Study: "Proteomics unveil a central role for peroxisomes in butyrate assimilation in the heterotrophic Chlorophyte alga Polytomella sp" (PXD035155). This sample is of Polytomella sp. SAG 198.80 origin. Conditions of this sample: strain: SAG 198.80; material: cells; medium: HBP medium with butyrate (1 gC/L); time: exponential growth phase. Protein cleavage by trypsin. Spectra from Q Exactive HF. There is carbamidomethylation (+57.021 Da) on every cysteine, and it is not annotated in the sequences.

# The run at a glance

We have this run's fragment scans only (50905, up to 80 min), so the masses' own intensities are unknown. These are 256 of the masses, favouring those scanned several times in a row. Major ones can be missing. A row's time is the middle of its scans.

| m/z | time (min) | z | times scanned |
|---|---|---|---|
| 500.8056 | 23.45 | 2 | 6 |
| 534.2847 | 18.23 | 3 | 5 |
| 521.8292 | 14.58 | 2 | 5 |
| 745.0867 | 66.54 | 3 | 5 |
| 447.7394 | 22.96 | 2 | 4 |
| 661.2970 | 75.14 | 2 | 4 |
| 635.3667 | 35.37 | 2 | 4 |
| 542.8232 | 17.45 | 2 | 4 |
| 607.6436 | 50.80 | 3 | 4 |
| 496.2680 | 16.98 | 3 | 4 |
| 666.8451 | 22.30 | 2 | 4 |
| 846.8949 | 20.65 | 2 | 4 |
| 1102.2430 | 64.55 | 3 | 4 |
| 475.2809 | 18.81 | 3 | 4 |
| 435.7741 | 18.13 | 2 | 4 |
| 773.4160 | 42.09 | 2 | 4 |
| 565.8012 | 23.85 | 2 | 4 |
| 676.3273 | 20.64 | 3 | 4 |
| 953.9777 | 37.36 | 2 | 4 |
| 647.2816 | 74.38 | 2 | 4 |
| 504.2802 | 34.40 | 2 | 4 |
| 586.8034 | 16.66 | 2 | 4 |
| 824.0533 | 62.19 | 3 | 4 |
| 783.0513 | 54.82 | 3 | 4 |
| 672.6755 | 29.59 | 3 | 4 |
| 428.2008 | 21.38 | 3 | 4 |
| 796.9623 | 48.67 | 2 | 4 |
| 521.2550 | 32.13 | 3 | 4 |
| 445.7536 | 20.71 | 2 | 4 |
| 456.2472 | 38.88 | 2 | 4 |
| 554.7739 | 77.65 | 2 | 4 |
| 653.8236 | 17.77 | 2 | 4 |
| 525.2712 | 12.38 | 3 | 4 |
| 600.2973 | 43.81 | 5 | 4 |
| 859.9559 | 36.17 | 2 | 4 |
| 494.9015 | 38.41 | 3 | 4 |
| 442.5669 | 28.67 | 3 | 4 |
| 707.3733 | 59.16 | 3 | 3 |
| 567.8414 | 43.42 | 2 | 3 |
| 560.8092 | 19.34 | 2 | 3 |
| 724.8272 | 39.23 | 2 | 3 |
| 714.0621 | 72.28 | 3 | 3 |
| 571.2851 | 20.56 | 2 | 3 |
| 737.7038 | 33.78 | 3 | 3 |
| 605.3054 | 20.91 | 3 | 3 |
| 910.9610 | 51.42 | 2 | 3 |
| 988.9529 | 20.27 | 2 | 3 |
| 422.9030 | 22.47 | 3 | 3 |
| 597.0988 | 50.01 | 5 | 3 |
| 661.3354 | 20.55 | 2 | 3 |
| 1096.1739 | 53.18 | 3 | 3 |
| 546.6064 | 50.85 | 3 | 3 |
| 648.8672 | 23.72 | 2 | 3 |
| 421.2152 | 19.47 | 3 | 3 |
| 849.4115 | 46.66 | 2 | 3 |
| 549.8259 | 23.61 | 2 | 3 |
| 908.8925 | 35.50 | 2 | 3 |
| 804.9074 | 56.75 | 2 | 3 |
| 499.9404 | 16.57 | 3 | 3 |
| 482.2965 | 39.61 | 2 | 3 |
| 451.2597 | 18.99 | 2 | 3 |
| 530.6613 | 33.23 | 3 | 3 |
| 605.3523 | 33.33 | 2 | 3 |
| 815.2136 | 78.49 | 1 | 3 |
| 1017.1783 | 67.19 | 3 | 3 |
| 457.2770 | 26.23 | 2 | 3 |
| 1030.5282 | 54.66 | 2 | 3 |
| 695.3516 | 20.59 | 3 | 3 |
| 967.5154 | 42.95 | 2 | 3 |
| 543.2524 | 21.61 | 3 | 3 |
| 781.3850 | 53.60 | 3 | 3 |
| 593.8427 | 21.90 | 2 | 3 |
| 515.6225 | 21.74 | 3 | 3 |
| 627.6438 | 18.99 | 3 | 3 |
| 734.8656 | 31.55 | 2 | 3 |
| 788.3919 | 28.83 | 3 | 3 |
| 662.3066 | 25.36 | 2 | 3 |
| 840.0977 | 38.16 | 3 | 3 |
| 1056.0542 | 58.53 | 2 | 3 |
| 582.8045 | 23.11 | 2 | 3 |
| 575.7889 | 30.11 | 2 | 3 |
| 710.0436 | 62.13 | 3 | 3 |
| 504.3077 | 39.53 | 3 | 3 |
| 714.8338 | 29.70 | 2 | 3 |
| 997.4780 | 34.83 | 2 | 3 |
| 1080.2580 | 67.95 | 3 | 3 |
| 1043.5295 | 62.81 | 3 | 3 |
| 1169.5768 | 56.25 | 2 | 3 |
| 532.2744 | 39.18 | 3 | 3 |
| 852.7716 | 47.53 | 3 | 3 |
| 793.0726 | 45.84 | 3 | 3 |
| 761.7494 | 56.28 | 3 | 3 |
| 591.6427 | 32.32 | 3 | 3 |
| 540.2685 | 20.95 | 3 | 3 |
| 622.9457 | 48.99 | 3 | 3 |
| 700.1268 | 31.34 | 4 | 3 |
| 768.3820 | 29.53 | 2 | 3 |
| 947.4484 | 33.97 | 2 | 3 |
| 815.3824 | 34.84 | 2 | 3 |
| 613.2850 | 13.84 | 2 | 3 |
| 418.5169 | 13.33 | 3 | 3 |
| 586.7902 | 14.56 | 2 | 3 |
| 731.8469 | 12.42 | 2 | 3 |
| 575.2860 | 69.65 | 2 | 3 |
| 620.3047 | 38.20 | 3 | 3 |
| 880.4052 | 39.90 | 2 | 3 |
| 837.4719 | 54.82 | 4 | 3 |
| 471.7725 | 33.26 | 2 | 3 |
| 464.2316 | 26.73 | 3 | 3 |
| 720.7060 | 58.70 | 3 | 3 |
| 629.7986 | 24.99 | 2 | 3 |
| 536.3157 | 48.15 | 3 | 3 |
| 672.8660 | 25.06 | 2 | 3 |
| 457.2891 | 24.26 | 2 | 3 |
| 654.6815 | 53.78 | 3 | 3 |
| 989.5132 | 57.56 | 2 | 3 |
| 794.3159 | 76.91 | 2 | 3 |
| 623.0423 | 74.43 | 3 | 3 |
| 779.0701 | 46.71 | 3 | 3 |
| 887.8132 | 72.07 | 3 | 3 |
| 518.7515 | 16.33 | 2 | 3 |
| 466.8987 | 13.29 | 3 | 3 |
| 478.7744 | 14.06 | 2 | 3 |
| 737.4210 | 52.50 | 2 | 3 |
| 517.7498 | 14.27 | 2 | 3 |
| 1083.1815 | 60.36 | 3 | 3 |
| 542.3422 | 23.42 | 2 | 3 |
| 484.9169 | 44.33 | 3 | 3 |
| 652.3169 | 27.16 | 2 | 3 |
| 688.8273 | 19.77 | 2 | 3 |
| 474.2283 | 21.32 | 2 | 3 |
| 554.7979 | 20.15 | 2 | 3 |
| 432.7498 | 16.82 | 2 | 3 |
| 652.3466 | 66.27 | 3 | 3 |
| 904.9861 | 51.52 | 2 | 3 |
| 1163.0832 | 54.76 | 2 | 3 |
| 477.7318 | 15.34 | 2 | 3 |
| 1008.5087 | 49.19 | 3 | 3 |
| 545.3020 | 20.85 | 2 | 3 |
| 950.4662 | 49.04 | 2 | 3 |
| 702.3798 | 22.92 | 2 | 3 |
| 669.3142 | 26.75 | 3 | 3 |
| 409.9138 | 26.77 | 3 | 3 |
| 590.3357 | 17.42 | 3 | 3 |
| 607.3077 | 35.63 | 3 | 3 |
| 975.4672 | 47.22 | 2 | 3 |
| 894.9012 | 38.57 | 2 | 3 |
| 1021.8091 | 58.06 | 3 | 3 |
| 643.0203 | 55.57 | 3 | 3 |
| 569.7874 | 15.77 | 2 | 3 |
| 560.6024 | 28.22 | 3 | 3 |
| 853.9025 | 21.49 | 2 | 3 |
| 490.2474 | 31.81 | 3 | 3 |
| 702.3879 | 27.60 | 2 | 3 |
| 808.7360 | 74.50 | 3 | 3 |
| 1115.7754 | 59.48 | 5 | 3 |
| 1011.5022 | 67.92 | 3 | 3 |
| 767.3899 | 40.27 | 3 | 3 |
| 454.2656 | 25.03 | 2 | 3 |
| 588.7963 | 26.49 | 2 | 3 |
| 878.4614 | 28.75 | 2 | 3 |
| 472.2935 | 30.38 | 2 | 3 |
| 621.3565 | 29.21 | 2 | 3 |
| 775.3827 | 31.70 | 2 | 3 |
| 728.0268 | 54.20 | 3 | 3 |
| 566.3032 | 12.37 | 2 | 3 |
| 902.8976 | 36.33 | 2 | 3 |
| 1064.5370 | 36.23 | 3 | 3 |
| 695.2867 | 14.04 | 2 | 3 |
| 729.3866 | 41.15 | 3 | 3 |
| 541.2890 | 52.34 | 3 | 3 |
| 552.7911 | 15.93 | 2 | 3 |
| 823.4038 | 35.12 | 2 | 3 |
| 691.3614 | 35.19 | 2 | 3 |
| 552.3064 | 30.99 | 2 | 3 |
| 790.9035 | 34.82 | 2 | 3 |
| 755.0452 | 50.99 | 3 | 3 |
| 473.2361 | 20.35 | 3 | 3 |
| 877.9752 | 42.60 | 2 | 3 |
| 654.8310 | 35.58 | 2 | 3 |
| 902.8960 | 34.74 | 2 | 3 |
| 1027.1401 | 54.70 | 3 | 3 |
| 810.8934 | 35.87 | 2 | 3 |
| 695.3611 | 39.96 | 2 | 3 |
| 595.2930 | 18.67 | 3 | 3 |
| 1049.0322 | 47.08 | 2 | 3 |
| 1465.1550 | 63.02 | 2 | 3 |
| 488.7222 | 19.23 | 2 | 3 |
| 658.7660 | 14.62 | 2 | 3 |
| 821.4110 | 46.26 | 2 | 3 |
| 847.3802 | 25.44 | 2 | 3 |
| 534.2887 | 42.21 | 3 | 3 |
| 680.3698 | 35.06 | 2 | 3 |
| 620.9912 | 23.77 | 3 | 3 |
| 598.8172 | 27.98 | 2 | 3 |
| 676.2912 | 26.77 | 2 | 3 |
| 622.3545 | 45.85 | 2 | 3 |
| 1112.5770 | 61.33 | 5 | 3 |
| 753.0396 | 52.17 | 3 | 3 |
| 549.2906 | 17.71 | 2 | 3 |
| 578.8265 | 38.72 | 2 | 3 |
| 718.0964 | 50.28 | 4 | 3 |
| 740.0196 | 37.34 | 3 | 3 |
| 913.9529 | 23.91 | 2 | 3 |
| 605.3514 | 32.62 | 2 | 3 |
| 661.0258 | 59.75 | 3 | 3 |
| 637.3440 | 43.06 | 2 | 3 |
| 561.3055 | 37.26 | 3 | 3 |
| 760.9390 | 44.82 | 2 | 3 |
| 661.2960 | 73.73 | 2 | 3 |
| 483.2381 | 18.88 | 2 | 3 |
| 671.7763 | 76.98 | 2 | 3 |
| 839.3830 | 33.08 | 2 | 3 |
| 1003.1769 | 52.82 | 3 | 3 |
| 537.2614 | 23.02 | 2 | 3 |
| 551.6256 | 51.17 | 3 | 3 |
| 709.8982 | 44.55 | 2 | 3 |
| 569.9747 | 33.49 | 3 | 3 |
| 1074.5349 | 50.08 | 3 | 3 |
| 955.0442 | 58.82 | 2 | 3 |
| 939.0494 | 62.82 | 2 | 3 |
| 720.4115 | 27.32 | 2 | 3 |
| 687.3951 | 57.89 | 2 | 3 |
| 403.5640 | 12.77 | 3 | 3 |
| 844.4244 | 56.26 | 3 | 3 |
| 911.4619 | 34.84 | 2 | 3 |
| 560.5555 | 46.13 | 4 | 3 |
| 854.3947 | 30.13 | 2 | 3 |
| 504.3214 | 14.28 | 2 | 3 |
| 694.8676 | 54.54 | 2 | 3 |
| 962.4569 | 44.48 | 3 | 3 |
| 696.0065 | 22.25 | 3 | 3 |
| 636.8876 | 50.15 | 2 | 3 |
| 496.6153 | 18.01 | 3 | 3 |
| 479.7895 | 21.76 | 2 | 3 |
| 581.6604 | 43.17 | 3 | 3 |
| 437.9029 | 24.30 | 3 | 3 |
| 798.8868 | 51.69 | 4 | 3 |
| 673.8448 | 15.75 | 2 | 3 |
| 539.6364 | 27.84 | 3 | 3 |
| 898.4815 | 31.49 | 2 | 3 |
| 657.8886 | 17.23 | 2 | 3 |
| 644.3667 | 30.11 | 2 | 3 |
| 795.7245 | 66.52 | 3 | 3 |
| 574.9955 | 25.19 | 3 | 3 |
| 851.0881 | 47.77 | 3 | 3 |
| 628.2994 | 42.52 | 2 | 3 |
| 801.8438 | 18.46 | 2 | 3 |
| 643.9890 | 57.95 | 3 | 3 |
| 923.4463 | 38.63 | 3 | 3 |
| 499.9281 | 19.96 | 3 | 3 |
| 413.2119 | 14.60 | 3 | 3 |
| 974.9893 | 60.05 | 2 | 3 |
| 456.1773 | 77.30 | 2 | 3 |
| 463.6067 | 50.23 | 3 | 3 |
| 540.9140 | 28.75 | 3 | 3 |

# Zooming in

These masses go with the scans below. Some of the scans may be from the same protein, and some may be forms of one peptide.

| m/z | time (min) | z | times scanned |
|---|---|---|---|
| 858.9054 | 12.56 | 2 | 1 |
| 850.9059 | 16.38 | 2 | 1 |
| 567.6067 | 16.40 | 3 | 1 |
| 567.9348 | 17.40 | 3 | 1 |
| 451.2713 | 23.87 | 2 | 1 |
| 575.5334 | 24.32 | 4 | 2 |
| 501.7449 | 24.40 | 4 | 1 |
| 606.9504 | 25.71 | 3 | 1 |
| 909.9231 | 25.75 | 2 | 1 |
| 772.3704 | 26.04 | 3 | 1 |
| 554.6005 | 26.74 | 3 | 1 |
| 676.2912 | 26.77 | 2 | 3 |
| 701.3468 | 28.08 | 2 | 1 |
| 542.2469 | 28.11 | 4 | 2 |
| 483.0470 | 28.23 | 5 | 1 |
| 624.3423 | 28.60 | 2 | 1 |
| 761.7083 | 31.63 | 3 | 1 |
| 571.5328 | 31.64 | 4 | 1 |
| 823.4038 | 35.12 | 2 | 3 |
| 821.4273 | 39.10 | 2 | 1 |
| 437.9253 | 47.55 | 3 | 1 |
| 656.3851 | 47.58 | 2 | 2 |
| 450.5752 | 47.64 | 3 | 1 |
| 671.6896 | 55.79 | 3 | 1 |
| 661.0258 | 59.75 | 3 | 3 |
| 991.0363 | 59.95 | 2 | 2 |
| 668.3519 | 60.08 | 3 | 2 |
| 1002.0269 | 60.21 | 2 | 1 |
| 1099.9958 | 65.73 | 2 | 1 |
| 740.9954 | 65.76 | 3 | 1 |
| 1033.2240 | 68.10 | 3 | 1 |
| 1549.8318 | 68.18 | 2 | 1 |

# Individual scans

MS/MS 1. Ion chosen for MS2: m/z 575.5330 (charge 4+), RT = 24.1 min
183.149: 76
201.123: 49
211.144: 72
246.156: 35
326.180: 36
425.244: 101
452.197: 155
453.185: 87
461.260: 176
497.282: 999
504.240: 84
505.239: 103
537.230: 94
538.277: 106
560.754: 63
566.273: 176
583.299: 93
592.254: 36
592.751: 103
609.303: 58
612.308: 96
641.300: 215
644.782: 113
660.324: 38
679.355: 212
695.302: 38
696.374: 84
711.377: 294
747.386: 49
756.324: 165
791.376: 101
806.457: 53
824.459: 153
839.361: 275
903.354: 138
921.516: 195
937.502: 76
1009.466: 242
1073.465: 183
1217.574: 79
Candidate peptides: {"QFGHIILTTSQGIM(ox)DHEEAR": "almost certain"}
From: 30S ribosomal protein S8, chloroplastic (PPAR00522_LOCUS7268, A0A7S0YBE7, Polytomella parva)
Assignments: 246.156 y2; 452.197 b4-H2O; 453.185 b4-NH3; 497.282 b9-H2O++; 504.240 y4; 505.239 y9-CH4SO++; 537.230 y9++; 566.273 b5-NH3; 583.299 b5; 592.254 y10-H2O++; 592.751 y10-NH3++; 641.300 y5; 644.782 y11++; 679.355 b6-NH3; 695.302 y12++; 696.374 b6; 756.324 y6; 839.361 y7-CH4SO; 903.354 y7; 1009.466 y9-CH4SO; 1073.465 y9

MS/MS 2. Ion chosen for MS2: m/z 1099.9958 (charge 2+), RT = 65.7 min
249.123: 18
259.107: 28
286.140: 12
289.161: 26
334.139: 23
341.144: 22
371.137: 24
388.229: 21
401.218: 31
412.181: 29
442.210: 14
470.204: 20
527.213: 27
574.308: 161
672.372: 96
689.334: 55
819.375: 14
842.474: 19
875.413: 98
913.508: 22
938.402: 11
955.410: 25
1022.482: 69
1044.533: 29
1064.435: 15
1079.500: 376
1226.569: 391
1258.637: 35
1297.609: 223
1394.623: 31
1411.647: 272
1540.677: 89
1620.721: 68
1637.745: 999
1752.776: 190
Candidate peptides: {"EFGIDPENAFGFWDWVGGR": "almost certain"}
From: Glucose-6-phosphate isomerase (PPAR00522_LOCUS15569, A0A7S0V6I9, Polytomella parva)
Assignments: 249.123 a2; 259.107 b2-H2O; 286.140 internal GID; 289.161 y3; 334.139 b3; 341.144 internal PEN; 388.229 y4; 412.181 internal PENA; 574.308 y5; 689.334 y6; 819.375 y14++; 875.413 y7; 955.410 b9-H2O; 1022.482 y8; 1079.500 y9; 1226.569 y10; 1297.609 y11; 1394.623 y12-NH3; 1411.647 y12; 1620.721 y14-NH3; 1637.745 y14; 1752.776 y15

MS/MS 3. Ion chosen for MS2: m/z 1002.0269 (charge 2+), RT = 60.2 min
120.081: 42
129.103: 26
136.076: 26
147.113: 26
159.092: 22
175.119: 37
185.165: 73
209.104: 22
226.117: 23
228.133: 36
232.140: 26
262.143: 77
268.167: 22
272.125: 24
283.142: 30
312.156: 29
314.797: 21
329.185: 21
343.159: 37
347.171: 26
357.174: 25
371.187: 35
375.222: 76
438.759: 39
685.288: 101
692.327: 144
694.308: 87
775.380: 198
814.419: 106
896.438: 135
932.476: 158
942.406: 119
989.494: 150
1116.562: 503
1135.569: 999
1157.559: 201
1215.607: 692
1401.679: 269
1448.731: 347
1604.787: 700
Candidate peptides: {"IVADGVDVVPEVWQVLDK with a sodium ion in place of a proton (+21.982 Da) (unlocalised)": "about even"}
From: Glucose-6-phosphate isomerase (PPAR00522_LOCUS15569, A0A7S0V6I9, Polytomella parva), if the peptide is right
Assignments: 129.103 y1-H2O; 147.113 y1; 159.092 immonium W; 185.165 a2; 228.133 internal QV; 262.143 y2; 272.125 internal DGV; 343.159 internal VADG; 371.187 internal GVDV; 375.222 y3; 1116.562 b11; 1135.569 y9; 1215.607 b12; 1401.679 b13; 1448.731 y12

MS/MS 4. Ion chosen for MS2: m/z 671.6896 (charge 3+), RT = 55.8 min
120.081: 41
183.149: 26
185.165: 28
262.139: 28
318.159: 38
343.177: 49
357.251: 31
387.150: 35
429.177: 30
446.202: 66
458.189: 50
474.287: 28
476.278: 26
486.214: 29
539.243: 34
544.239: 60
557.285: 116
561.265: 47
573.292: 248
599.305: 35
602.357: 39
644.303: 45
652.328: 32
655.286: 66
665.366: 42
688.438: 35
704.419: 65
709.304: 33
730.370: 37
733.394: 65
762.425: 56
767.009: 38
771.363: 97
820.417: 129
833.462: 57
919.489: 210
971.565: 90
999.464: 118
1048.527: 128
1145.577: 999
Candidate peptides: {"IVADGVDVVPEVW(diox)QVLDK": "about even"}
From: Glucose-6-phosphate isomerase (PPAR00522_LOCUS15569, A0A7S0V6I9, Polytomella parva), if the peptide is right
Assignments: 185.165 a2; 262.139 y2; 387.150 internal DGVD; 446.202 internal VW(diox)Q; 474.287 y4; 544.239 internal PEVW(diox); 573.292 y9++; 602.357 y5; 652.328 b7-H2O; 771.363 internal PEVW(diox)QV; 820.417 y6; 919.489 y7; 1048.527 y8; 1145.577 y9

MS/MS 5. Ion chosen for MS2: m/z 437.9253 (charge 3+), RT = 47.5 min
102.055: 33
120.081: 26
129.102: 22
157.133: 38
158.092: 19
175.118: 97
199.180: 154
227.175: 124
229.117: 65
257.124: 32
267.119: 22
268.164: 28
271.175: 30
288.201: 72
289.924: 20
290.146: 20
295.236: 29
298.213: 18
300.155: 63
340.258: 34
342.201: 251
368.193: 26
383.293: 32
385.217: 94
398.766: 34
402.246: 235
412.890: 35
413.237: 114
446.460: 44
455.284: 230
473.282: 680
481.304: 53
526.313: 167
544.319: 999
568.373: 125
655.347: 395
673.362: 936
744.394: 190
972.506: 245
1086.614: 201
Candidate peptides: {"LLLDLAEAANLR": "almost certain"}
From: Glucose-6-phosphate isomerase (PPAR00522_LOCUS15569, A0A7S0V6I9, Polytomella parva)
Assignments: 102.055 immonium E; 158.092 y1-NH3; 175.118 y1; 199.180 a2; 227.175 b2; 229.117 internal LD; 257.124 internal AAN; 271.175 y2-NH3; 288.201 y2; 300.155 internal DLA; 340.258 b3; 342.201 internal LLD; 385.217 y3-NH3; 402.246 y3; 413.237 internal LDLA; 455.284 b4; 473.282 y4; 544.319 y5; 568.373 b5; 655.347 y6-H2O; 673.362 y6; 744.394 y7; 972.506 y9

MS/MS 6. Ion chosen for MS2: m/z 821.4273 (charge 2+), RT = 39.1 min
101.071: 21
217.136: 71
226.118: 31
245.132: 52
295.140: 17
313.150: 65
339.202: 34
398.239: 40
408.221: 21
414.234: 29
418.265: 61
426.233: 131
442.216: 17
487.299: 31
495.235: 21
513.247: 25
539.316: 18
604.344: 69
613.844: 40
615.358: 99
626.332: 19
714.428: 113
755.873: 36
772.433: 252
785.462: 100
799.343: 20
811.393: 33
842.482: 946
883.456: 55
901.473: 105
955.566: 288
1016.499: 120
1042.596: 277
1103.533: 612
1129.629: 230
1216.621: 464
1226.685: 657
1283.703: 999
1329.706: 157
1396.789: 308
Candidate peptides: {"SPQLISDEPAWSALK": "almost certain"}
From: Glucose-6-phosphate isomerase (PPAR00522_LOCUS15569, A0A7S0V6I9, Polytomella parva)
Assignments: 101.071 immonium Q; 295.140 b3-H2O; 313.150 b3; 339.202 internal PQL; 398.239 a4; 408.221 b4-H2O; 418.265 y4; 426.233 b4; 513.247 internal PAWSA; 539.316 b5; 604.344 y5; 626.332 internal PAWSAL; 772.433 y7; 883.456 y8-H2O; 901.473 y8; 1016.499 y9; 1103.533 y10; 1216.621 y11; 1329.706 y12

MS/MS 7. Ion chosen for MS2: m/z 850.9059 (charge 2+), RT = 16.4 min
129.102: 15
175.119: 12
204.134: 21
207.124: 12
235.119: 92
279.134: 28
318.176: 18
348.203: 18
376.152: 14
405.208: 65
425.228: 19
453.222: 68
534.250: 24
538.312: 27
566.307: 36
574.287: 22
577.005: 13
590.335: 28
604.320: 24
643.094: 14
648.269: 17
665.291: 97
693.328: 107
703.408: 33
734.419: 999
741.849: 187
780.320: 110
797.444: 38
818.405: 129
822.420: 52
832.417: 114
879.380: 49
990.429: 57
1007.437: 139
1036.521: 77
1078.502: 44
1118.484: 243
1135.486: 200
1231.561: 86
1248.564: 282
Candidate peptides: {"FAPHIQQVDMESNGK": "almost certain"}
From: Glucose-6-phosphate isomerase (PPAR00522_LOCUS15569, A0A7S0V6I9, Polytomella parva)
Assignments: 129.102 y1-H2O; 204.134 y2; 207.124 internal PH-CO; 235.119 internal PH; 318.176 y3; 348.203 internal PHI; 405.208 y4; 425.228 a4; 453.222 b4; 534.250 y5; 538.312 a5; 566.307 b5; 604.320 internal PHIQQ; 648.269 y6-NH3; 665.291 y6; 693.328 y12++; 741.849 y13++; 780.320 y7; 822.420 b7; 879.380 y8; 990.429 y9-NH3; 1007.437 y9; 1036.521 b9; 1118.484 y10-NH3; 1135.486 y10; 1231.561 y11-NH3; 1248.564 y11

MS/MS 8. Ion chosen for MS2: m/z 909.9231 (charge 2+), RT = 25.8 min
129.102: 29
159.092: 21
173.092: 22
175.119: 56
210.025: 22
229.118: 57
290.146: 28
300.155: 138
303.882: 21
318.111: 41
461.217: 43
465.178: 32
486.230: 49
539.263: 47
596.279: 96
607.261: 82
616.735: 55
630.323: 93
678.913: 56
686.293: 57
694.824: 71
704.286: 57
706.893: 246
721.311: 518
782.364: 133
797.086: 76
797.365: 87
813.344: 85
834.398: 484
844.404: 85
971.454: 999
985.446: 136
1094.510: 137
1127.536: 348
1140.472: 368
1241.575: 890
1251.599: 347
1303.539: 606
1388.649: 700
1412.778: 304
Candidate peptides: {"IDAMFNGVHINSTEDR": "almost certain"}
From: Glucose-6-phosphate isomerase (PPAR00522_LOCUS15569, A0A7S0V6I9, Polytomella parva)
Assignments: 175.119 y1; 229.118 b2; 290.146 y2; 300.155 b3; 318.111 internal DAM; 465.178 internal DAMF; 486.230 y8++; 607.261 y5; 694.824 y12++; 704.286 y6-NH3; 721.311 y6; 834.398 y7; 971.454 y8; 985.446 b9; 1127.536 y10; 1241.575 y11; 1388.649 y12

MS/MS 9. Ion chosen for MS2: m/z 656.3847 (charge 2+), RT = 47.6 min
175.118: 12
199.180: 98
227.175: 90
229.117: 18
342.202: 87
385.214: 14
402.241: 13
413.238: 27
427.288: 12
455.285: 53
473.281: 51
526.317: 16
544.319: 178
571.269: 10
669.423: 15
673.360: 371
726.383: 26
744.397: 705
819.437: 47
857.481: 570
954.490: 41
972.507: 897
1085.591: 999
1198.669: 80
Same neutral mass as scan 5, in a different charge state and at about the same time. Shared peaks include scan 5's b4, y1, y3, y4, y5, y6, y7 and y9.
Candidate peptides: {"LLLDLAEAANLR": "almost certain"}
From: Glucose-6-phosphate isomerase (PPAR00522_LOCUS15569, A0A7S0V6I9, Polytomella parva)
Assignments: 175.118 y1; 199.180 a2; 227.175 b2; 229.117 internal LD; 342.202 internal LLD; 385.214 y3-NH3; 402.241 y3; 413.238 internal LDLA; 427.288 a4; 455.285 b4; 473.281 y4; 544.319 y5; 673.360 y6; 726.383 y7-H2O; 744.397 y7; 857.481 y8; 954.490 y9-H2O; 972.507 y9; 1085.591 y10; 1198.669 y11

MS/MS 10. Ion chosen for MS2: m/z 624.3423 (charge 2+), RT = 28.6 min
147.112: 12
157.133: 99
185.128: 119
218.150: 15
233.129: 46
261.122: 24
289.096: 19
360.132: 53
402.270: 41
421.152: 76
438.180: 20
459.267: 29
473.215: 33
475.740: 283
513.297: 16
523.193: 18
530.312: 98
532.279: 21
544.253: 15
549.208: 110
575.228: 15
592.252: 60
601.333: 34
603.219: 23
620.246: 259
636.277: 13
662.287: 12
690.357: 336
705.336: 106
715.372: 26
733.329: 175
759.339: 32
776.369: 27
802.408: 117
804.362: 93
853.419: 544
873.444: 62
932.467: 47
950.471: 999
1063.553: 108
Candidate peptides: {"AILPYCQALAK": "almost certain"}
From: Glucose-6-phosphate isomerase (PPAR00522_LOCUS15569, A0A7S0V6I9, Polytomella parva)
Assignments: 147.112 y1; 157.133 a2; 185.128 b2; 218.150 y2; 233.129 internal PY-CO; 261.122 internal PY; 289.096 internal CQ; 360.132 internal CQA; 402.270 y4; 421.152 internal PYC; 473.215 internal CQAL; 475.740 y8++; 513.297 y5-NH3; 523.193 internal YCQA; 532.279 y9++; 549.208 internal PYCQ; 620.246 internal PYCQA; 690.357 y6; 733.329 internal PYCQAL; 853.419 y7; 950.471 y8; 1063.553 y9

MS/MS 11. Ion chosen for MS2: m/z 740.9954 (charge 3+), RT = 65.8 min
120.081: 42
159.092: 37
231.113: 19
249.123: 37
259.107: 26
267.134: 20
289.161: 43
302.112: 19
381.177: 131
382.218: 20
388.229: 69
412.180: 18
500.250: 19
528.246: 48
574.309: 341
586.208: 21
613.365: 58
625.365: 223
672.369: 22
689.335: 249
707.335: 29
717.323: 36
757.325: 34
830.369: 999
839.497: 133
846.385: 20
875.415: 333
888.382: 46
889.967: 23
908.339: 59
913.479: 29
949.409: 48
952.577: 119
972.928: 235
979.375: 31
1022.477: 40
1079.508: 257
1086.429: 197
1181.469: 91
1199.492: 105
Against scan 2, the neutral mass is about 21.99 Da heavier. Shared peaks include scan 2's y3, y4, y5, y6, y7, y8 and y9. Moved by the same mass, divided by the ion's charge: scan 2's y14++ to 830.369.
Candidate peptides: {"EFGIDPENAFGFWDWVGGR + a sodium ion in place of a proton (+21.982 Da) (site open)": "highly likely"}
From: Glucose-6-phosphate isomerase (PPAR00522_LOCUS15569, A0A7S0V6I9, Polytomella parva)
Assignments: 120.081 immonium F; 159.092 immonium W; 249.123 a2; 259.107 b2-H2O; 289.161 y3; 302.112 internal WD; 388.229 y4; 574.309 y5; 689.335 y6; 830.369 y14++; 875.415 y7; 972.928 y17++; 1022.477 y8; 1079.508 y9; 1199.492 b11

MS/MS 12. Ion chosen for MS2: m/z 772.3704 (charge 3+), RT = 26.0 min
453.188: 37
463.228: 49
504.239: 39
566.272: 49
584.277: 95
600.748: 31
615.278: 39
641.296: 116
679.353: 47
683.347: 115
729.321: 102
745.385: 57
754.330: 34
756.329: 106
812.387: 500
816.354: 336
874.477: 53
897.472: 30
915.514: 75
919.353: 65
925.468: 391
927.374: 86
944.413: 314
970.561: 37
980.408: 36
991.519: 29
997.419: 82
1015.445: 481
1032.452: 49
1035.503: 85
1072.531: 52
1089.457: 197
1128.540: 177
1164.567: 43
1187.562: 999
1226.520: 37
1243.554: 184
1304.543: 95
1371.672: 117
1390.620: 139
Candidate peptides: {"QFGHIILTTSQGIM(diox)DHEEAR": "about even"}
From: 30S ribosomal protein S8, chloroplastic (PPAR00522_LOCUS7268, A0A7S0YBE7, Polytomella parva), if the peptide is right
Assignments: 453.188 b4-NH3; 504.239 y4; 566.272 b5-NH3; 600.748 y10-NH3++; 641.296 y5; 679.353 b6-NH3; 756.329 y6; 919.353 y7; 1032.452 y8; 1089.457 y9; 1304.543 y11

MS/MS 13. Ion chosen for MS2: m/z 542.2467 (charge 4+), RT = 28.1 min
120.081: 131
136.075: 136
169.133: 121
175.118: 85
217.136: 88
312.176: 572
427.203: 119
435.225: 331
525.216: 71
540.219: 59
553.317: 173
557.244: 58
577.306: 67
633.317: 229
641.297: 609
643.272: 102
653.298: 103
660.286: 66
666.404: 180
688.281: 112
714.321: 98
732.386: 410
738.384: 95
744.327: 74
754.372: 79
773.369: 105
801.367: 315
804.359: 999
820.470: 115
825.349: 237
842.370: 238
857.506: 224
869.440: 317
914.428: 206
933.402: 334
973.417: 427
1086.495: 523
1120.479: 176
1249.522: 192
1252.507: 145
Candidate peptides: {"LMQAHGYIGDFEYVDDHR": "almost certain"}
From: 30S ribosomal protein S8, chloroplastic (PPAR00522_LOCUS7268, A0A7S0YBE7, Polytomella parva)
Assignments: 120.081 immonium F; 136.075 immonium Y; 175.118 y1; 217.136 a2; 312.176 y2; 427.203 y3; 641.297 y5; 773.369 a7; 801.367 b7; 804.359 y6; 933.402 y7; 1086.495 b10; 1252.507 y10

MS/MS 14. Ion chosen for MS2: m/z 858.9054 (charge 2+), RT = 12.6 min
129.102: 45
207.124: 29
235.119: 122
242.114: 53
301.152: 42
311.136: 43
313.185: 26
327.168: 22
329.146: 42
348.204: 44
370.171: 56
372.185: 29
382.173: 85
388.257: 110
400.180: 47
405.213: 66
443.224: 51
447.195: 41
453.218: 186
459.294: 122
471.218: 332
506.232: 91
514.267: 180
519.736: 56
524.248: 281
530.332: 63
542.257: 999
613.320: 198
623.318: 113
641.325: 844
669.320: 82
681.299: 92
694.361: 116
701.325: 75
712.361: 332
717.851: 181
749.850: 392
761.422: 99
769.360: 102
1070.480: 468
Compared with scan 7, this peptide measures about 16.00 Da heavier. The peaks in common include scan 7's b4 and y4. Shifted by that mass, divided by the ion's charge: scan 7's y6 to 681.299, y12++ to 701.325, y13++ to 749.850.
Candidate peptides: {"FAPHIQQVDM(ox)ESNGK": "highly likely"}
From: Glucose-6-phosphate isomerase (PPAR00522_LOCUS15569, A0A7S0V6I9, Polytomella parva)
Assignments: 129.102 y1-H2O; 301.152 y3-NH3; 405.213 y4; 453.218 b4; 681.299 y6; 694.361 b6; 701.325 y12++; 717.851 y13-CH4SO++; 749.850 y13++

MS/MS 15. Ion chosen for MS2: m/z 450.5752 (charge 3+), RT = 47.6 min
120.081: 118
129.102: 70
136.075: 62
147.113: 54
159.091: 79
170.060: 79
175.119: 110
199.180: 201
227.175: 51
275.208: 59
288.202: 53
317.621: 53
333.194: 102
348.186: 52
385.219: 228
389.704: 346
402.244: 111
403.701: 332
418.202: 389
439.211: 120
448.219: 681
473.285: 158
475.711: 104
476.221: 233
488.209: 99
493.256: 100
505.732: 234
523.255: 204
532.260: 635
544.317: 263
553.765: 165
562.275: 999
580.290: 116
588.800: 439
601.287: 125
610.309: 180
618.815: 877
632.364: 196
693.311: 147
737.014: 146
Against scan 9, this peptide measures about 37.95 Da heavier. The peaks in common include scan 9's b2, y1, y3, y4 and y5.
Candidate peptides: {"LLLDLAEAANLR with a calcium ion in place of two protons (+37.947 Da) (unlocalised)": "highly likely"}
From: Glucose-6-phosphate isomerase (PPAR00522_LOCUS15569, A0A7S0V6I9, Polytomella parva)
Assignments: 175.119 y1; 199.180 a2; 227.175 b2; 288.202 y2; 385.219 y3-NH3; 402.244 y3; 439.211 y8-H2O++; 448.219 y8++; 473.285 y4; 505.732 y9++; 544.317 y5; 553.765 y10-NH3++; 562.275 y10++; 610.309 y11-NH3++; 618.815 y11++

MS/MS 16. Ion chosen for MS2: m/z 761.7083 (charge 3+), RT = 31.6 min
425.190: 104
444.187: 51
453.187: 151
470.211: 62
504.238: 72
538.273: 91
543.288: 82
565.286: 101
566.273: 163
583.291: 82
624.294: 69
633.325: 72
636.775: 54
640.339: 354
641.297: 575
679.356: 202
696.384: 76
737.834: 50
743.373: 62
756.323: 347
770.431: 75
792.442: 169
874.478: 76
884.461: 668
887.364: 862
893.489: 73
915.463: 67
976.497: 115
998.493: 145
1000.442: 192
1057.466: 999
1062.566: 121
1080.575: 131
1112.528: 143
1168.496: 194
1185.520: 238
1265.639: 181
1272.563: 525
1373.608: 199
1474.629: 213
Against scan 1, the neutral mass is about 16.00 Da lighter. Shared peaks include scan 1's b5, b6, y4, y5 and y6. Moved by the same mass, divided by the ion's charge: scan 1's y7 to 887.364, y9 to 1057.466, y11++ to 636.775.
Candidate peptides: {"QFGHIILTTSQGIMDHEEAR": "almost certain"}
From: 30S ribosomal protein S8, chloroplastic (PPAR00522_LOCUS7268, A0A7S0YBE7, Polytomella parva)
Assignments: 444.187 y7++; 453.187 b4-NH3; 470.211 b4; 504.238 y4; 565.286 b5-H2O; 566.273 b5-NH3; 583.291 b5; 633.325 b12-H2O++; 636.775 y11++; 641.297 y5; 679.356 b6-NH3; 696.384 b6; 737.834 y13++; 756.323 y6; 792.442 b7-NH3; 887.364 y7; 893.489 b8-NH3; 1000.442 y8; 1057.466 y9; 1080.575 b10-H2O; 1168.496 y10-NH3; 1185.520 y10; 1265.639 b12-H2O; 1272.563 y11; 1373.608 y12; 1474.629 y13

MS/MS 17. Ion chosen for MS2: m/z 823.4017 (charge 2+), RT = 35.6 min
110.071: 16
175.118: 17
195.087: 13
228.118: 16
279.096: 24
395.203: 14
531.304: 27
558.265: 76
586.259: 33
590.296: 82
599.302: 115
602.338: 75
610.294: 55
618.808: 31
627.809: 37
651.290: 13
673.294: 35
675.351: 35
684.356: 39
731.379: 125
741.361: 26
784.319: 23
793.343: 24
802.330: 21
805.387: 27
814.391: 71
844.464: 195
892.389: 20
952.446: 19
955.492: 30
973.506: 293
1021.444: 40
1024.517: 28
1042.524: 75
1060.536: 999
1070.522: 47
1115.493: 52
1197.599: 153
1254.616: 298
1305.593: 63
Candidate peptides: {"YDLGHSEIEAWVAR": "almost certain"}
From: 30S ribosomal protein S8, chloroplastic (PPAR00522_LOCUS7268, A0A7S0YBE7, Polytomella parva)
Assignments: 110.071 immonium H; 175.118 y1; 195.087 internal GH; 279.096 b2; 395.203 internal LGHS; 531.304 y4; 558.265 a5; 586.259 b5; 590.296 y10-H2O++; 599.302 y10++; 602.338 y5; 618.808 y11-H2O++; 627.809 y11++; 651.290 b11++; 673.294 b6; 675.351 y12-H2O++; 684.356 y12++; 731.379 y6; 784.319 b7-H2O; 802.330 b7; 814.391 prec-H2O++; 844.464 y7; 955.492 y8-H2O; 973.506 y8; 1042.524 y9-H2O; 1060.536 y9; 1115.493 b10; 1197.599 y10; 1254.616 y11

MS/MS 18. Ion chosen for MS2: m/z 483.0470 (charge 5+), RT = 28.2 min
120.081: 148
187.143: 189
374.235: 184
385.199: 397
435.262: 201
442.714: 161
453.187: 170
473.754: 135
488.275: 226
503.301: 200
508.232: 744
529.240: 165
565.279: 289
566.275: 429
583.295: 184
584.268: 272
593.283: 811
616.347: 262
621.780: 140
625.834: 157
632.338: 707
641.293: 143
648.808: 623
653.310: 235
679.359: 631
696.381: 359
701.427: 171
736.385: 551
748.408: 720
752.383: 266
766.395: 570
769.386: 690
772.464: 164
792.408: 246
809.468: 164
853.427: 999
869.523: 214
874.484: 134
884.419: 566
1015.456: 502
Relative to scan 16, the neutral mass is about 128.10 Da heavier. The peaks in common include scan 16's b5 and b6. Shifted by that mass, divided by the ion's charge: that scan's y4 to 632.338 (y5 here), y5 to 769.386 (y6 here), y6 to 884.419 (y7 here), y7 to 1015.456 (y8 here), y7++ to 508.232 (y8++ here).
Candidate peptides: {"QFGHIILTTSQGIMDHEEARK": "highly likely"}
From: 30S ribosomal protein S8, chloroplastic (PPAR00522_LOCUS7268, A0A7S0YBE7, Polytomella parva)
Assignments: 120.081 immonium F; 385.199 y6++; 442.714 y7++; 453.187 b4-NH3; 503.301 y4; 508.232 y8++; 565.279 b5-H2O; 566.275 b5-NH3; 583.295 b5; 593.283 y10++; 632.338 y5; 648.808 y11-NH3++; 679.359 b6-NH3; 696.381 b6; 769.386 y6; 809.468 b7; 884.419 y7; 1015.456 y8

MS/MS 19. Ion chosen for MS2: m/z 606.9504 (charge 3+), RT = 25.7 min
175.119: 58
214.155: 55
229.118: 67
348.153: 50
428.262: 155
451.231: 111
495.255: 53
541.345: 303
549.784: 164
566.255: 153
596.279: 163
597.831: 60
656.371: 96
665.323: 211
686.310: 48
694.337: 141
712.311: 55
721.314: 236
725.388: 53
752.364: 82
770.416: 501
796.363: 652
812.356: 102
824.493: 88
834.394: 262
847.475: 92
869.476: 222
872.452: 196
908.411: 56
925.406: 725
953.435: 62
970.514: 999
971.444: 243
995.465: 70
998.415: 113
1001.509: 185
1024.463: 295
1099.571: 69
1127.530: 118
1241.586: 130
Same neutral mass as scan 8, at another charge and at about the same time. Shared peaks include scan 8's b2, y1, y6, y7, y8, y10 and y11.
Candidate peptides: {"IDAMFNGVHINSTEDR": "highly likely"}
From: Glucose-6-phosphate isomerase (PPAR00522_LOCUS15569, A0A7S0V6I9, Polytomella parva)
Assignments: 175.119 y1; 229.118 b2; 686.310 y12-NH3++; 721.314 y6; 834.394 y7; 953.435 y8-H2O; 971.444 y8; 1127.530 y10; 1241.586 y11

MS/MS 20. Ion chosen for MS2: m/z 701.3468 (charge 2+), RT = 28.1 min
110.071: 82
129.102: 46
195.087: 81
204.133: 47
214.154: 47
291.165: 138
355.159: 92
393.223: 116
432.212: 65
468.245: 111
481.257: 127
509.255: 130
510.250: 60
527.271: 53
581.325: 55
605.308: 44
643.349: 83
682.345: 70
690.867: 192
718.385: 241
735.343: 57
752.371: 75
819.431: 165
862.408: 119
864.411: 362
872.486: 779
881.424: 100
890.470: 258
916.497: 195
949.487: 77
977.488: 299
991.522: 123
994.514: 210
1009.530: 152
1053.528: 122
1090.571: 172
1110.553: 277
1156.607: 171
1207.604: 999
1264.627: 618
Candidate peptides: no confident match

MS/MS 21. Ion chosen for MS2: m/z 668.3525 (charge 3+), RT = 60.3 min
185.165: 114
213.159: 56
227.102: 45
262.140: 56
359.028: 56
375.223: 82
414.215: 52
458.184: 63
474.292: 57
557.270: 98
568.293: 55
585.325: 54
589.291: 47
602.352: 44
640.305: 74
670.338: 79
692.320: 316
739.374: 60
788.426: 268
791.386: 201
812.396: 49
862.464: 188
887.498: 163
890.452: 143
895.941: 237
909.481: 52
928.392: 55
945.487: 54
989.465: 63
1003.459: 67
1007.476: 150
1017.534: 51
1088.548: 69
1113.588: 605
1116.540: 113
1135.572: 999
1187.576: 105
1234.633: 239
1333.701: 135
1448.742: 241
Candidate peptides: {"IVADGVDVVPEVWQVLDK, carrying a sodium ion in place of a proton (+21.982 Da) at an undetermined site": "highly likely"}
From: Glucose-6-phosphate isomerase (PPAR00522_LOCUS15569, A0A7S0V6I9, Polytomella parva)
Assignments: 185.165 a2; 213.159 b2; 262.140 y2; 375.223 y3; 414.215 internal VWQ; 474.292 y4; 568.293 y9++; 585.325 y5-NH3; 602.352 y5; 670.338 b7; 788.426 y6; 887.498 y7; 895.941 y16++; 945.487 y17++; 1116.540 b11; 1135.572 y9; 1234.633 y10; 1333.701 y11; 1448.742 y12

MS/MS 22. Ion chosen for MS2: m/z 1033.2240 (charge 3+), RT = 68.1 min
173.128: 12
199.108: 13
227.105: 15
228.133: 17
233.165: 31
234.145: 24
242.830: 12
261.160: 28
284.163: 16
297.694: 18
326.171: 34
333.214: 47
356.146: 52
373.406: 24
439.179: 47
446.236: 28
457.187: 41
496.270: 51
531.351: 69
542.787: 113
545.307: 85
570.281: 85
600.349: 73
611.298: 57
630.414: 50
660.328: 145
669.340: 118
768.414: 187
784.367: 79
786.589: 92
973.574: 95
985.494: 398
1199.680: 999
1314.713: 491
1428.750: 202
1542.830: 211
Candidate peptides: {"FLANVDPIDVATSLVDLDPEETLVVVVSK": "highly likely"}
From: Glucose-6-phosphate isomerase (PPAR00522_LOCUS15569, A0A7S0V6I9, Polytomella parva)
Assignments: 233.165 a2; 234.145 y2; 261.160 b2; 326.171 internal DPI; 333.214 y3; 356.146 internal PEE; 446.236 b4; 531.351 y5; 545.307 b5; 600.349 y11++; 630.414 y6; 660.328 b6; 669.340 internal PEETLV; 973.574 y9; 985.494 b9; 1199.680 y11; 1314.713 y12; 1542.830 y14

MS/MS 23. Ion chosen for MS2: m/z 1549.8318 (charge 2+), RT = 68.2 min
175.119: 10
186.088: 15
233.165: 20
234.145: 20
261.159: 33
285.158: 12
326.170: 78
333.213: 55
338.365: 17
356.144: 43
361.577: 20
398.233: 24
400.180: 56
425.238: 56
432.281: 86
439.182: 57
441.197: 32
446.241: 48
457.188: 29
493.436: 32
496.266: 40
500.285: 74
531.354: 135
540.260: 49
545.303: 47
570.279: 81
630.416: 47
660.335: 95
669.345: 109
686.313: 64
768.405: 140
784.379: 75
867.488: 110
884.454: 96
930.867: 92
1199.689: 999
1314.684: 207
Candidate peptides: {"FLANVDPIDVATSLVDLDPEETLVVVVSK isolated at M+1": "highly likely"}
From: Glucose-6-phosphate isomerase (PPAR00522_LOCUS15569, A0A7S0V6I9, Polytomella parva)
Assignments: 186.088 internal AN; 233.165 a2; 234.145 y2; 261.159 b2; 285.158 internal ANV; 326.170 internal DPI; 333.213 y3; 356.144 internal PEE; 400.180 internal ANVD; 425.238 internal VDPI; 432.281 y4; 441.197 internal DPID; 446.241 b4; 531.354 y5; 545.303 b5; 570.279 internal PEETL; 630.416 y6; 660.335 b6; 669.345 internal PEETLV; 1199.689 y11

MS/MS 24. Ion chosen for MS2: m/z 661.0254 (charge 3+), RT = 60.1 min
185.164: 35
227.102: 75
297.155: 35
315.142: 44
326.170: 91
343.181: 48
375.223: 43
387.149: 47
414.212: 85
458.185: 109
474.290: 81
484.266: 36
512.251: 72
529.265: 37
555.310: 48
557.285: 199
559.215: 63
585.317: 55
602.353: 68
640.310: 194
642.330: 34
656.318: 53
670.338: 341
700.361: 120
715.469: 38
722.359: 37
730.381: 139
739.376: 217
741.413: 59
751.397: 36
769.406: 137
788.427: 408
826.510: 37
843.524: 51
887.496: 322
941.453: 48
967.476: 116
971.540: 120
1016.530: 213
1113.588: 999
Compared with scan 21, the neutral mass is about 21.98 Da lighter. Shared peaks include that scan's b7, y3, y4, y5, y6 and y7. Shifted by that mass: scan 21's y9 to 1113.588.
Candidate peptides: {"IVADGVDVVPEVWQVLDK": "almost certain"}
From: Glucose-6-phosphate isomerase (PPAR00522_LOCUS15569, A0A7S0V6I9, Polytomella parva)
Assignments: 185.164 a2; 227.102 internal PE; 315.142 internal WQ; 326.170 internal VPE; 375.223 y3; 387.149 internal DGVD; 414.212 internal VWQ; 474.290 y4; 512.251 internal PEVW; 555.310 b6; 585.317 y5-NH3; 602.353 y5; 640.310 internal PEVWQ; 670.338 b7; 739.376 internal PEVWQV; 741.413 a8; 751.397 b8-H2O; 769.406 b8; 788.427 y6; 887.496 y7; 1016.530 y8; 1113.588 y9

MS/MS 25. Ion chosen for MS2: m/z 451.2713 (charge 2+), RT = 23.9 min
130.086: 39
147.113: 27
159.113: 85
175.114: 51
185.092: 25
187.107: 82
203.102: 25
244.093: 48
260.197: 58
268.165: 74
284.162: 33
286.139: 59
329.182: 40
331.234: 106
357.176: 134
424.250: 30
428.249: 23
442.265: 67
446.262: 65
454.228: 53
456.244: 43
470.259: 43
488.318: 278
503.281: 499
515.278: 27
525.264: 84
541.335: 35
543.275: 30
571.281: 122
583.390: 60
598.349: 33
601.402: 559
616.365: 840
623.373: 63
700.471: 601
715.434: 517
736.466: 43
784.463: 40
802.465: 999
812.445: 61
Candidate peptides: {"VSVLGDALK": "almost certain"}
From: 30S ribosomal protein S8, chloroplastic (PPAR00522_LOCUS7268, A0A7S0YBE7, Polytomella parva)
Assignments: 130.086 y1-NH3; 147.113 y1; 159.113 a2; 187.107 b2; 244.093 internal GDA; 260.197 y2; 268.165 b3-H2O; 286.139 internal LGD; 331.234 y3; 357.176 internal LGDA; 428.249 y4-H2O; 442.265 prec-H2O++; 446.262 y4; 503.281 y5; 598.349 y6-H2O; 616.365 y6; 715.434 y7; 784.463 y8-H2O; 802.465 y8

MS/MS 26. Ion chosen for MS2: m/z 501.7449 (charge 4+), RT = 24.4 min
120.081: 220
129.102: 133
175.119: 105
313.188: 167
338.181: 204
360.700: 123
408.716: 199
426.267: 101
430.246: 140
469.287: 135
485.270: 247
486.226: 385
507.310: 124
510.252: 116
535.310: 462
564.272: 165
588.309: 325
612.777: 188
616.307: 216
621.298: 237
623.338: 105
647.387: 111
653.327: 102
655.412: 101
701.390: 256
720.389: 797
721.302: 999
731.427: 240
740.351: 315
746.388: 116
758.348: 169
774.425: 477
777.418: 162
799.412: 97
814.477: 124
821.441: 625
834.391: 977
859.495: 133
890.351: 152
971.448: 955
Compared with scan 8, this peptide measures about 185.12 Da heavier. Shared peaks include that scan's y1, y6, y7, y8 and y8++. Moved by the same mass: scan 8's b3 to 485.270 (b5 here).
Candidate peptides: {"GKIDAMFNGVHINSTEDR": "highly likely"}
From: Glucose-6-phosphate isomerase (PPAR00522_LOCUS15569, A0A7S0V6I9, Polytomella parva)
Assignments: 120.081 immonium F; 175.119 y1; 485.270 b5; 486.226 y8++; 564.272 y10++; 612.777 y11-NH3++; 616.307 b6; 621.298 y11++; 721.302 y6; 834.391 y7; 971.448 y8

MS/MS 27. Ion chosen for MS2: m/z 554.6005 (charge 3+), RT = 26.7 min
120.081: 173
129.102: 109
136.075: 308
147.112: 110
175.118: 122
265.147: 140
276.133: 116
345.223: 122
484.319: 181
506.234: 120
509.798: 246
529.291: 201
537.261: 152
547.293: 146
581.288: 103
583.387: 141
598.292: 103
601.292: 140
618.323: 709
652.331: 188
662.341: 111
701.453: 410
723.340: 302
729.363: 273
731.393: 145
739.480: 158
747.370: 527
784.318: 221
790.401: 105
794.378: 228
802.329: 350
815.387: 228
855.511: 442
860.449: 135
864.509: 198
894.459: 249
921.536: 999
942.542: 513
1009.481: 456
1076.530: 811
Candidate peptides: {"YDLGHSEIEAW(ox)VAR": "about even"}
From: 30S ribosomal protein S8, chloroplastic (PPAR00522_LOCUS7268, A0A7S0YBE7, Polytomella parva), if the peptide is right
Assignments: 136.075 immonium Y; 175.118 y1; 345.223 y3; 547.293 y4; 598.292 y10-H2O++; 601.292 y5-NH3; 618.323 y5; 729.363 y6-H2O; 747.370 y6; 784.318 b7-H2O; 802.329 b7; 860.449 y7; 1076.530 y9

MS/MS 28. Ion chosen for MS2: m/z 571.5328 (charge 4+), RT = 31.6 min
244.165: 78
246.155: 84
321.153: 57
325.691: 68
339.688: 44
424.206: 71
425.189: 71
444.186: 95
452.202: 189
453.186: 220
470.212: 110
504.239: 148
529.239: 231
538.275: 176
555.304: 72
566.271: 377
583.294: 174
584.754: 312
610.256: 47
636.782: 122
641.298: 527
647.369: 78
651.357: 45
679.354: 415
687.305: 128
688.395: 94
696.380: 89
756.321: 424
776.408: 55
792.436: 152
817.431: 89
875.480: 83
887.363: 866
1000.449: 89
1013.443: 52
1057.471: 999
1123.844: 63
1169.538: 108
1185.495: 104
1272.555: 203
The same neutral mass as scan 16, in a different charge state and at about the same time. Recurring here: scan 16's y5, y6, y7, y7++, y8, y9, y11 and y11++.
Candidate peptides: {"QFGHIILTTSQGIMDHEEAR": "almost certain"}
From: 30S ribosomal protein S8, chloroplastic (PPAR00522_LOCUS7268, A0A7S0YBE7, Polytomella parva)
Assignments: 246.155 y2; 321.153 y5++; 339.688 b6-H2O++; 444.186 y7++; 452.202 b4-H2O; 453.186 b4-NH3; 470.212 b4; 504.239 y4; 529.239 y9++; 555.304 a5; 566.271 b5-NH3; 583.294 b5; 584.754 y10-NH3++; 636.782 y11++; 641.298 y5; 679.354 b6-NH3; 687.305 y12++; 696.380 b6; 756.321 y6; 792.436 b7-NH3; 887.363 y7; 1000.449 y8; 1057.471 y9; 1272.555 y11

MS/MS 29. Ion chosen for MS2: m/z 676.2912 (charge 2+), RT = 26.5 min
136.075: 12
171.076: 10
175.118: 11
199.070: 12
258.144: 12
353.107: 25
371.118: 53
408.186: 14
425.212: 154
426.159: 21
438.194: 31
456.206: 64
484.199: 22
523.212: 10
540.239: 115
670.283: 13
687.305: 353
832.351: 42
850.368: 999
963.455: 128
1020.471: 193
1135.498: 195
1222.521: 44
Candidate peptides: {"ESN(deam)GIYFDYSR": "almost certain"}
From: Glucose-6-phosphate isomerase (PPAR00522_LOCUS15569, A0A7S0V6I9, Polytomella parva)
Assignments: 136.075 immonium Y; 175.118 y1; 199.070 b2-H2O; 371.118 b4-H2O; 408.186 y3-NH3; 425.212 y3; 484.199 b5-H2O; 523.212 y4-NH3; 540.239 y4; 670.283 y5-NH3; 687.305 y5; 832.351 y6-H2O; 850.368 y6; 963.455 y7; 1020.471 y8; 1135.498 y9; 1222.521 y10

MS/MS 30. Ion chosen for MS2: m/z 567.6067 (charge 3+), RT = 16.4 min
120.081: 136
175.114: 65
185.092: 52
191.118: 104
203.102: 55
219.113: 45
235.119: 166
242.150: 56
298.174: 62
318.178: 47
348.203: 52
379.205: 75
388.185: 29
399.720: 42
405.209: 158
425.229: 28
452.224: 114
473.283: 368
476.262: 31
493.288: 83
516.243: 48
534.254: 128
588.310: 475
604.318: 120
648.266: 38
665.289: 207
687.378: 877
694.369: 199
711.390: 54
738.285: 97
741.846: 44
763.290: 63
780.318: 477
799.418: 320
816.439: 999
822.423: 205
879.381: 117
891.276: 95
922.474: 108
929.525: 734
The same neutral mass as scan 7, in a different charge state and at about the same time. Recurring here: scan 7's b7, y3, y4, y5, y6, y7, y8 and y13++.
Candidate peptides: {"FAPHIQQVDMESNGK": "almost certain"}
From: Glucose-6-phosphate isomerase (PPAR00522_LOCUS15569, A0A7S0V6I9, Polytomella parva)
Assignments: 120.081 immonium F; 191.118 a2; 219.113 b2; 318.178 y3; 348.203 internal PHI; 379.205 internal HIQ; 388.185 y4-NH3; 405.209 y4; 476.262 internal PHIQ; 516.243 y5-H2O; 534.254 y5; 604.318 internal PHIQQ; 648.266 y6-NH3; 665.289 y6; 694.369 b6; 741.846 y13++; 763.290 y7-NH3; 780.318 y7; 822.423 b7; 879.381 y8

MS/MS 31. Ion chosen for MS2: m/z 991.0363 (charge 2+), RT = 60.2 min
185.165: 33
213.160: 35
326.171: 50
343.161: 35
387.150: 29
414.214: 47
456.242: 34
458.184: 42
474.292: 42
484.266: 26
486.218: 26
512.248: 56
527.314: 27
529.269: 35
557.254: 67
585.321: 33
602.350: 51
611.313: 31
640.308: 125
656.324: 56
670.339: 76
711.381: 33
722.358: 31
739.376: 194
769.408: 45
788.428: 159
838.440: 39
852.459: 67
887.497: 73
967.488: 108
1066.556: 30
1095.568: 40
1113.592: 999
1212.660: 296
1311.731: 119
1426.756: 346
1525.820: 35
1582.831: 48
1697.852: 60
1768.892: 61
The same neutral mass as scan 24, at another charge and at about the same time. The peaks in common include scan 24's b7, b8, y4, y5, y6, y7 and y9.
Candidate peptides: {"IVADGVDVVPEVWQVLDK": "almost certain"}
From: Glucose-6-phosphate isomerase (PPAR00522_LOCUS15569, A0A7S0V6I9, Polytomella parva)
Assignments: 185.165 a2; 213.160 b2; 326.171 internal VPE; 343.161 internal VADG; 387.150 internal DGVD; 414.214 internal VWQ; 456.242 b5; 474.292 y4; 512.248 internal PEVW; 585.321 y5-NH3; 602.350 y5; 640.308 internal PEVWQ; 670.339 b7; 739.376 internal PEVWQV; 769.408 b8; 788.428 y6; 887.497 y7; 1113.592 y9; 1212.660 y10; 1311.731 y11; 1426.756 y12; 1525.820 y13; 1582.831 y14; 1768.892 y16

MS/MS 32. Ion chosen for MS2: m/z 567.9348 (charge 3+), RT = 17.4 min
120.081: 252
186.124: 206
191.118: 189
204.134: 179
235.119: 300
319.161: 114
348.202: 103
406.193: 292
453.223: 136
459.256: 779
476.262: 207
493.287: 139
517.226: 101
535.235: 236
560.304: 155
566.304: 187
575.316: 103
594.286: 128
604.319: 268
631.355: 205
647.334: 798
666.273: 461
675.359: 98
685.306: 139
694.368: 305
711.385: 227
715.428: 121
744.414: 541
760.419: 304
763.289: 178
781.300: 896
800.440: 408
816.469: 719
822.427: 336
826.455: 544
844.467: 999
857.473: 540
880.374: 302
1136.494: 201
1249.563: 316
Relative to scan 30, the neutral mass is about 0.98 Da heavier. Recurring here: that scan's b6 and b7. Shifted by that mass: that scan's y3 to 319.161, y4 to 406.193, y5 to 535.235, y6 to 666.273, y7 to 781.300.
Candidate peptides: {"FAPHIQQVDMESN(deam)GK": "almost certain"}
From: Glucose-6-phosphate isomerase (PPAR00522_LOCUS15569, A0A7S0V6I9, Polytomella parva)
Assignments: 120.081 immonium F; 186.124 y2-H2O; 191.118 a2; 204.134 y2; 319.161 y3; 348.202 internal PHI; 406.193 y4; 453.223 b4; 476.262 internal PHIQ; 517.226 y5-H2O; 535.235 y5; 566.304 b5; 604.319 internal PHIQQ; 666.273 y6; 685.306 y12-NH3++; 694.368 b6; 763.289 y7-H2O; 781.300 y7; 822.427 b7; 880.374 y8; 1136.494 y10; 1249.563 y11

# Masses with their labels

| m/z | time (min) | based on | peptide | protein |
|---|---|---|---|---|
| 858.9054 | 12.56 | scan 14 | FAPHIQQVDM(ox)ESNGK | Glucose-6-phosphate isomerase (A0A7S0V6I9) |
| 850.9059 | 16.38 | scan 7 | FAPHIQQVDMESNGK | Glucose-6-phosphate isomerase (A0A7S0V6I9) |
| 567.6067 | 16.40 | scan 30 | FAPHIQQVDMESNGK | Glucose-6-phosphate isomerase (A0A7S0V6I9) |
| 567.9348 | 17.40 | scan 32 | FAPHIQQVDMESN(deam)GK | Glucose-6-phosphate isomerase (A0A7S0V6I9) |
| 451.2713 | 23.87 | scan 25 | VSVLGDALK | 30S ribosomal protein S8, chloroplastic (A0A7S0YBE7) |
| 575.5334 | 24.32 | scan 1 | QFGHIILTTSQGIM(ox)DHEEAR | 30S ribosomal protein S8, chloroplastic (A0A7S0YBE7) |
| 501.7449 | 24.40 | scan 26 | GKIDAMFNGVHINSTEDR | Glucose-6-phosphate isomerase (A0A7S0V6I9) |
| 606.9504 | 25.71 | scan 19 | IDAMFNGVHINSTEDR | Glucose-6-phosphate isomerase (A0A7S0V6I9) |
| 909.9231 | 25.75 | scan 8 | IDAMFNGVHINSTEDR | Glucose-6-phosphate isomerase (A0A7S0V6I9) |
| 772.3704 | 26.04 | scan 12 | QFGHIILTTSQGIM(diox)DHEEAR (only a guess) | 30S ribosomal protein S8, chloroplastic (A0A7S0YBE7), if the peptide is right |
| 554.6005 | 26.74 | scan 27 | YDLGHSEIEAW(ox)VAR (only a guess) | 30S ribosomal protein S8, chloroplastic (A0A7S0YBE7), if the peptide is right |
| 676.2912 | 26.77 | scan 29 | ESN(deam)GIYFDYSR | Glucose-6-phosphate isomerase (A0A7S0V6I9) |
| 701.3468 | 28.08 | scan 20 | not assigned | - |
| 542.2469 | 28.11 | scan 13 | LMQAHGYIGDFEYVDDHR | 30S ribosomal protein S8, chloroplastic (A0A7S0YBE7) |
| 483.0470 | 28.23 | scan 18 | QFGHIILTTSQGIMDHEEARK | 30S ribosomal protein S8, chloroplastic (A0A7S0YBE7) |
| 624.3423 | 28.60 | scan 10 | AILPYCQALAK | Glucose-6-phosphate isomerase (A0A7S0V6I9) |
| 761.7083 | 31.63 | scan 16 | QFGHIILTTSQGIMDHEEAR | 30S ribosomal protein S8, chloroplastic (A0A7S0YBE7) |
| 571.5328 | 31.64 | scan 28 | QFGHIILTTSQGIMDHEEAR | 30S ribosomal protein S8, chloroplastic (A0A7S0YBE7) |
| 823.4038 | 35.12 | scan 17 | YDLGHSEIEAWVAR | 30S ribosomal protein S8, chloroplastic (A0A7S0YBE7) |
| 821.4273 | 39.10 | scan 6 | SPQLISDEPAWSALK | Glucose-6-phosphate isomerase (A0A7S0V6I9) |
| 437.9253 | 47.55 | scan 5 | LLLDLAEAANLR | Glucose-6-phosphate isomerase (A0A7S0V6I9) |
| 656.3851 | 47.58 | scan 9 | LLLDLAEAANLR | Glucose-6-phosphate isomerase (A0A7S0V6I9) |
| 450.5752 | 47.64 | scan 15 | LLLDLAEAANLR plus a calcium ion in place of two protons (+37.947 Da), site not determined | Glucose-6-phosphate isomerase (A0A7S0V6I9) |
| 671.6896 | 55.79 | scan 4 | IVADGVDVVPEVW(diox)QVLDK (only a guess) | Glucose-6-phosphate isomerase (A0A7S0V6I9), if the peptide is right |
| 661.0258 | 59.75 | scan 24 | IVADGVDVVPEVWQVLDK | Glucose-6-phosphate isomerase (A0A7S0V6I9) |
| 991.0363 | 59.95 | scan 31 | IVADGVDVVPEVWQVLDK | Glucose-6-phosphate isomerase (A0A7S0V6I9) |
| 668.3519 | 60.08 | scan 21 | IVADGVDVVPEVWQVLDK + a sodium ion in place of a proton (+21.982 Da) (site open) | Glucose-6-phosphate isomerase (A0A7S0V6I9) |
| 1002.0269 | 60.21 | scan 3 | IVADGVDVVPEVWQVLDK, carrying a sodium ion in place of a proton (+21.982 Da) at an undetermined site (only a guess) | Glucose-6-phosphate isomerase (A0A7S0V6I9), if the peptide is right |
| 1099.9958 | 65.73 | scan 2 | EFGIDPENAFGFWDWVGGR | Glucose-6-phosphate isomerase (A0A7S0V6I9) |
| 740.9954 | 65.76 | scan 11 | EFGIDPENAFGFWDWVGGR plus a sodium ion in place of a proton (+21.982 Da), site not determined | Glucose-6-phosphate isomerase (A0A7S0V6I9) |
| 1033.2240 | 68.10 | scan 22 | FLANVDPIDVATSLVDLDPEETLVVVVSK | Glucose-6-phosphate isomerase (A0A7S0V6I9) |
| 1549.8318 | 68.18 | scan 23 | FLANVDPIDVATSLVDLDPEETLVVVVSK isolated at M+1 | Glucose-6-phosphate isomerase (A0A7S0V6I9) |

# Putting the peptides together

- Scans 1, 13, 16, 17, 18, 25 and 28: 5 peptides of 30S ribosomal protein S8, chloroplastic (PPAR00522_LOCUS7268, A0A7S0YBE7, Polytomella parva). These scans cover residues 4-12, 40-57, 79-92 and 98-118 of its 130 residues. Scans 12 and 27 may belong here too.
- Scans 2, 5, 6, 7, 8, 9, 10, 11, 14, 15, 19, 21, 22, 23, 24, 26, 29, 30, 31 and 32: 10 peptides of Glucose-6-phosphate isomerase (PPAR00522_LOCUS15569, A0A7S0V6I9, Polytomella parva). These scans cover residues 67-81, 108-118, 128-157, 172-189, 249-277, 320-338 and 403-428 of its 637 residues. Scans 3 and 4 may belong here too.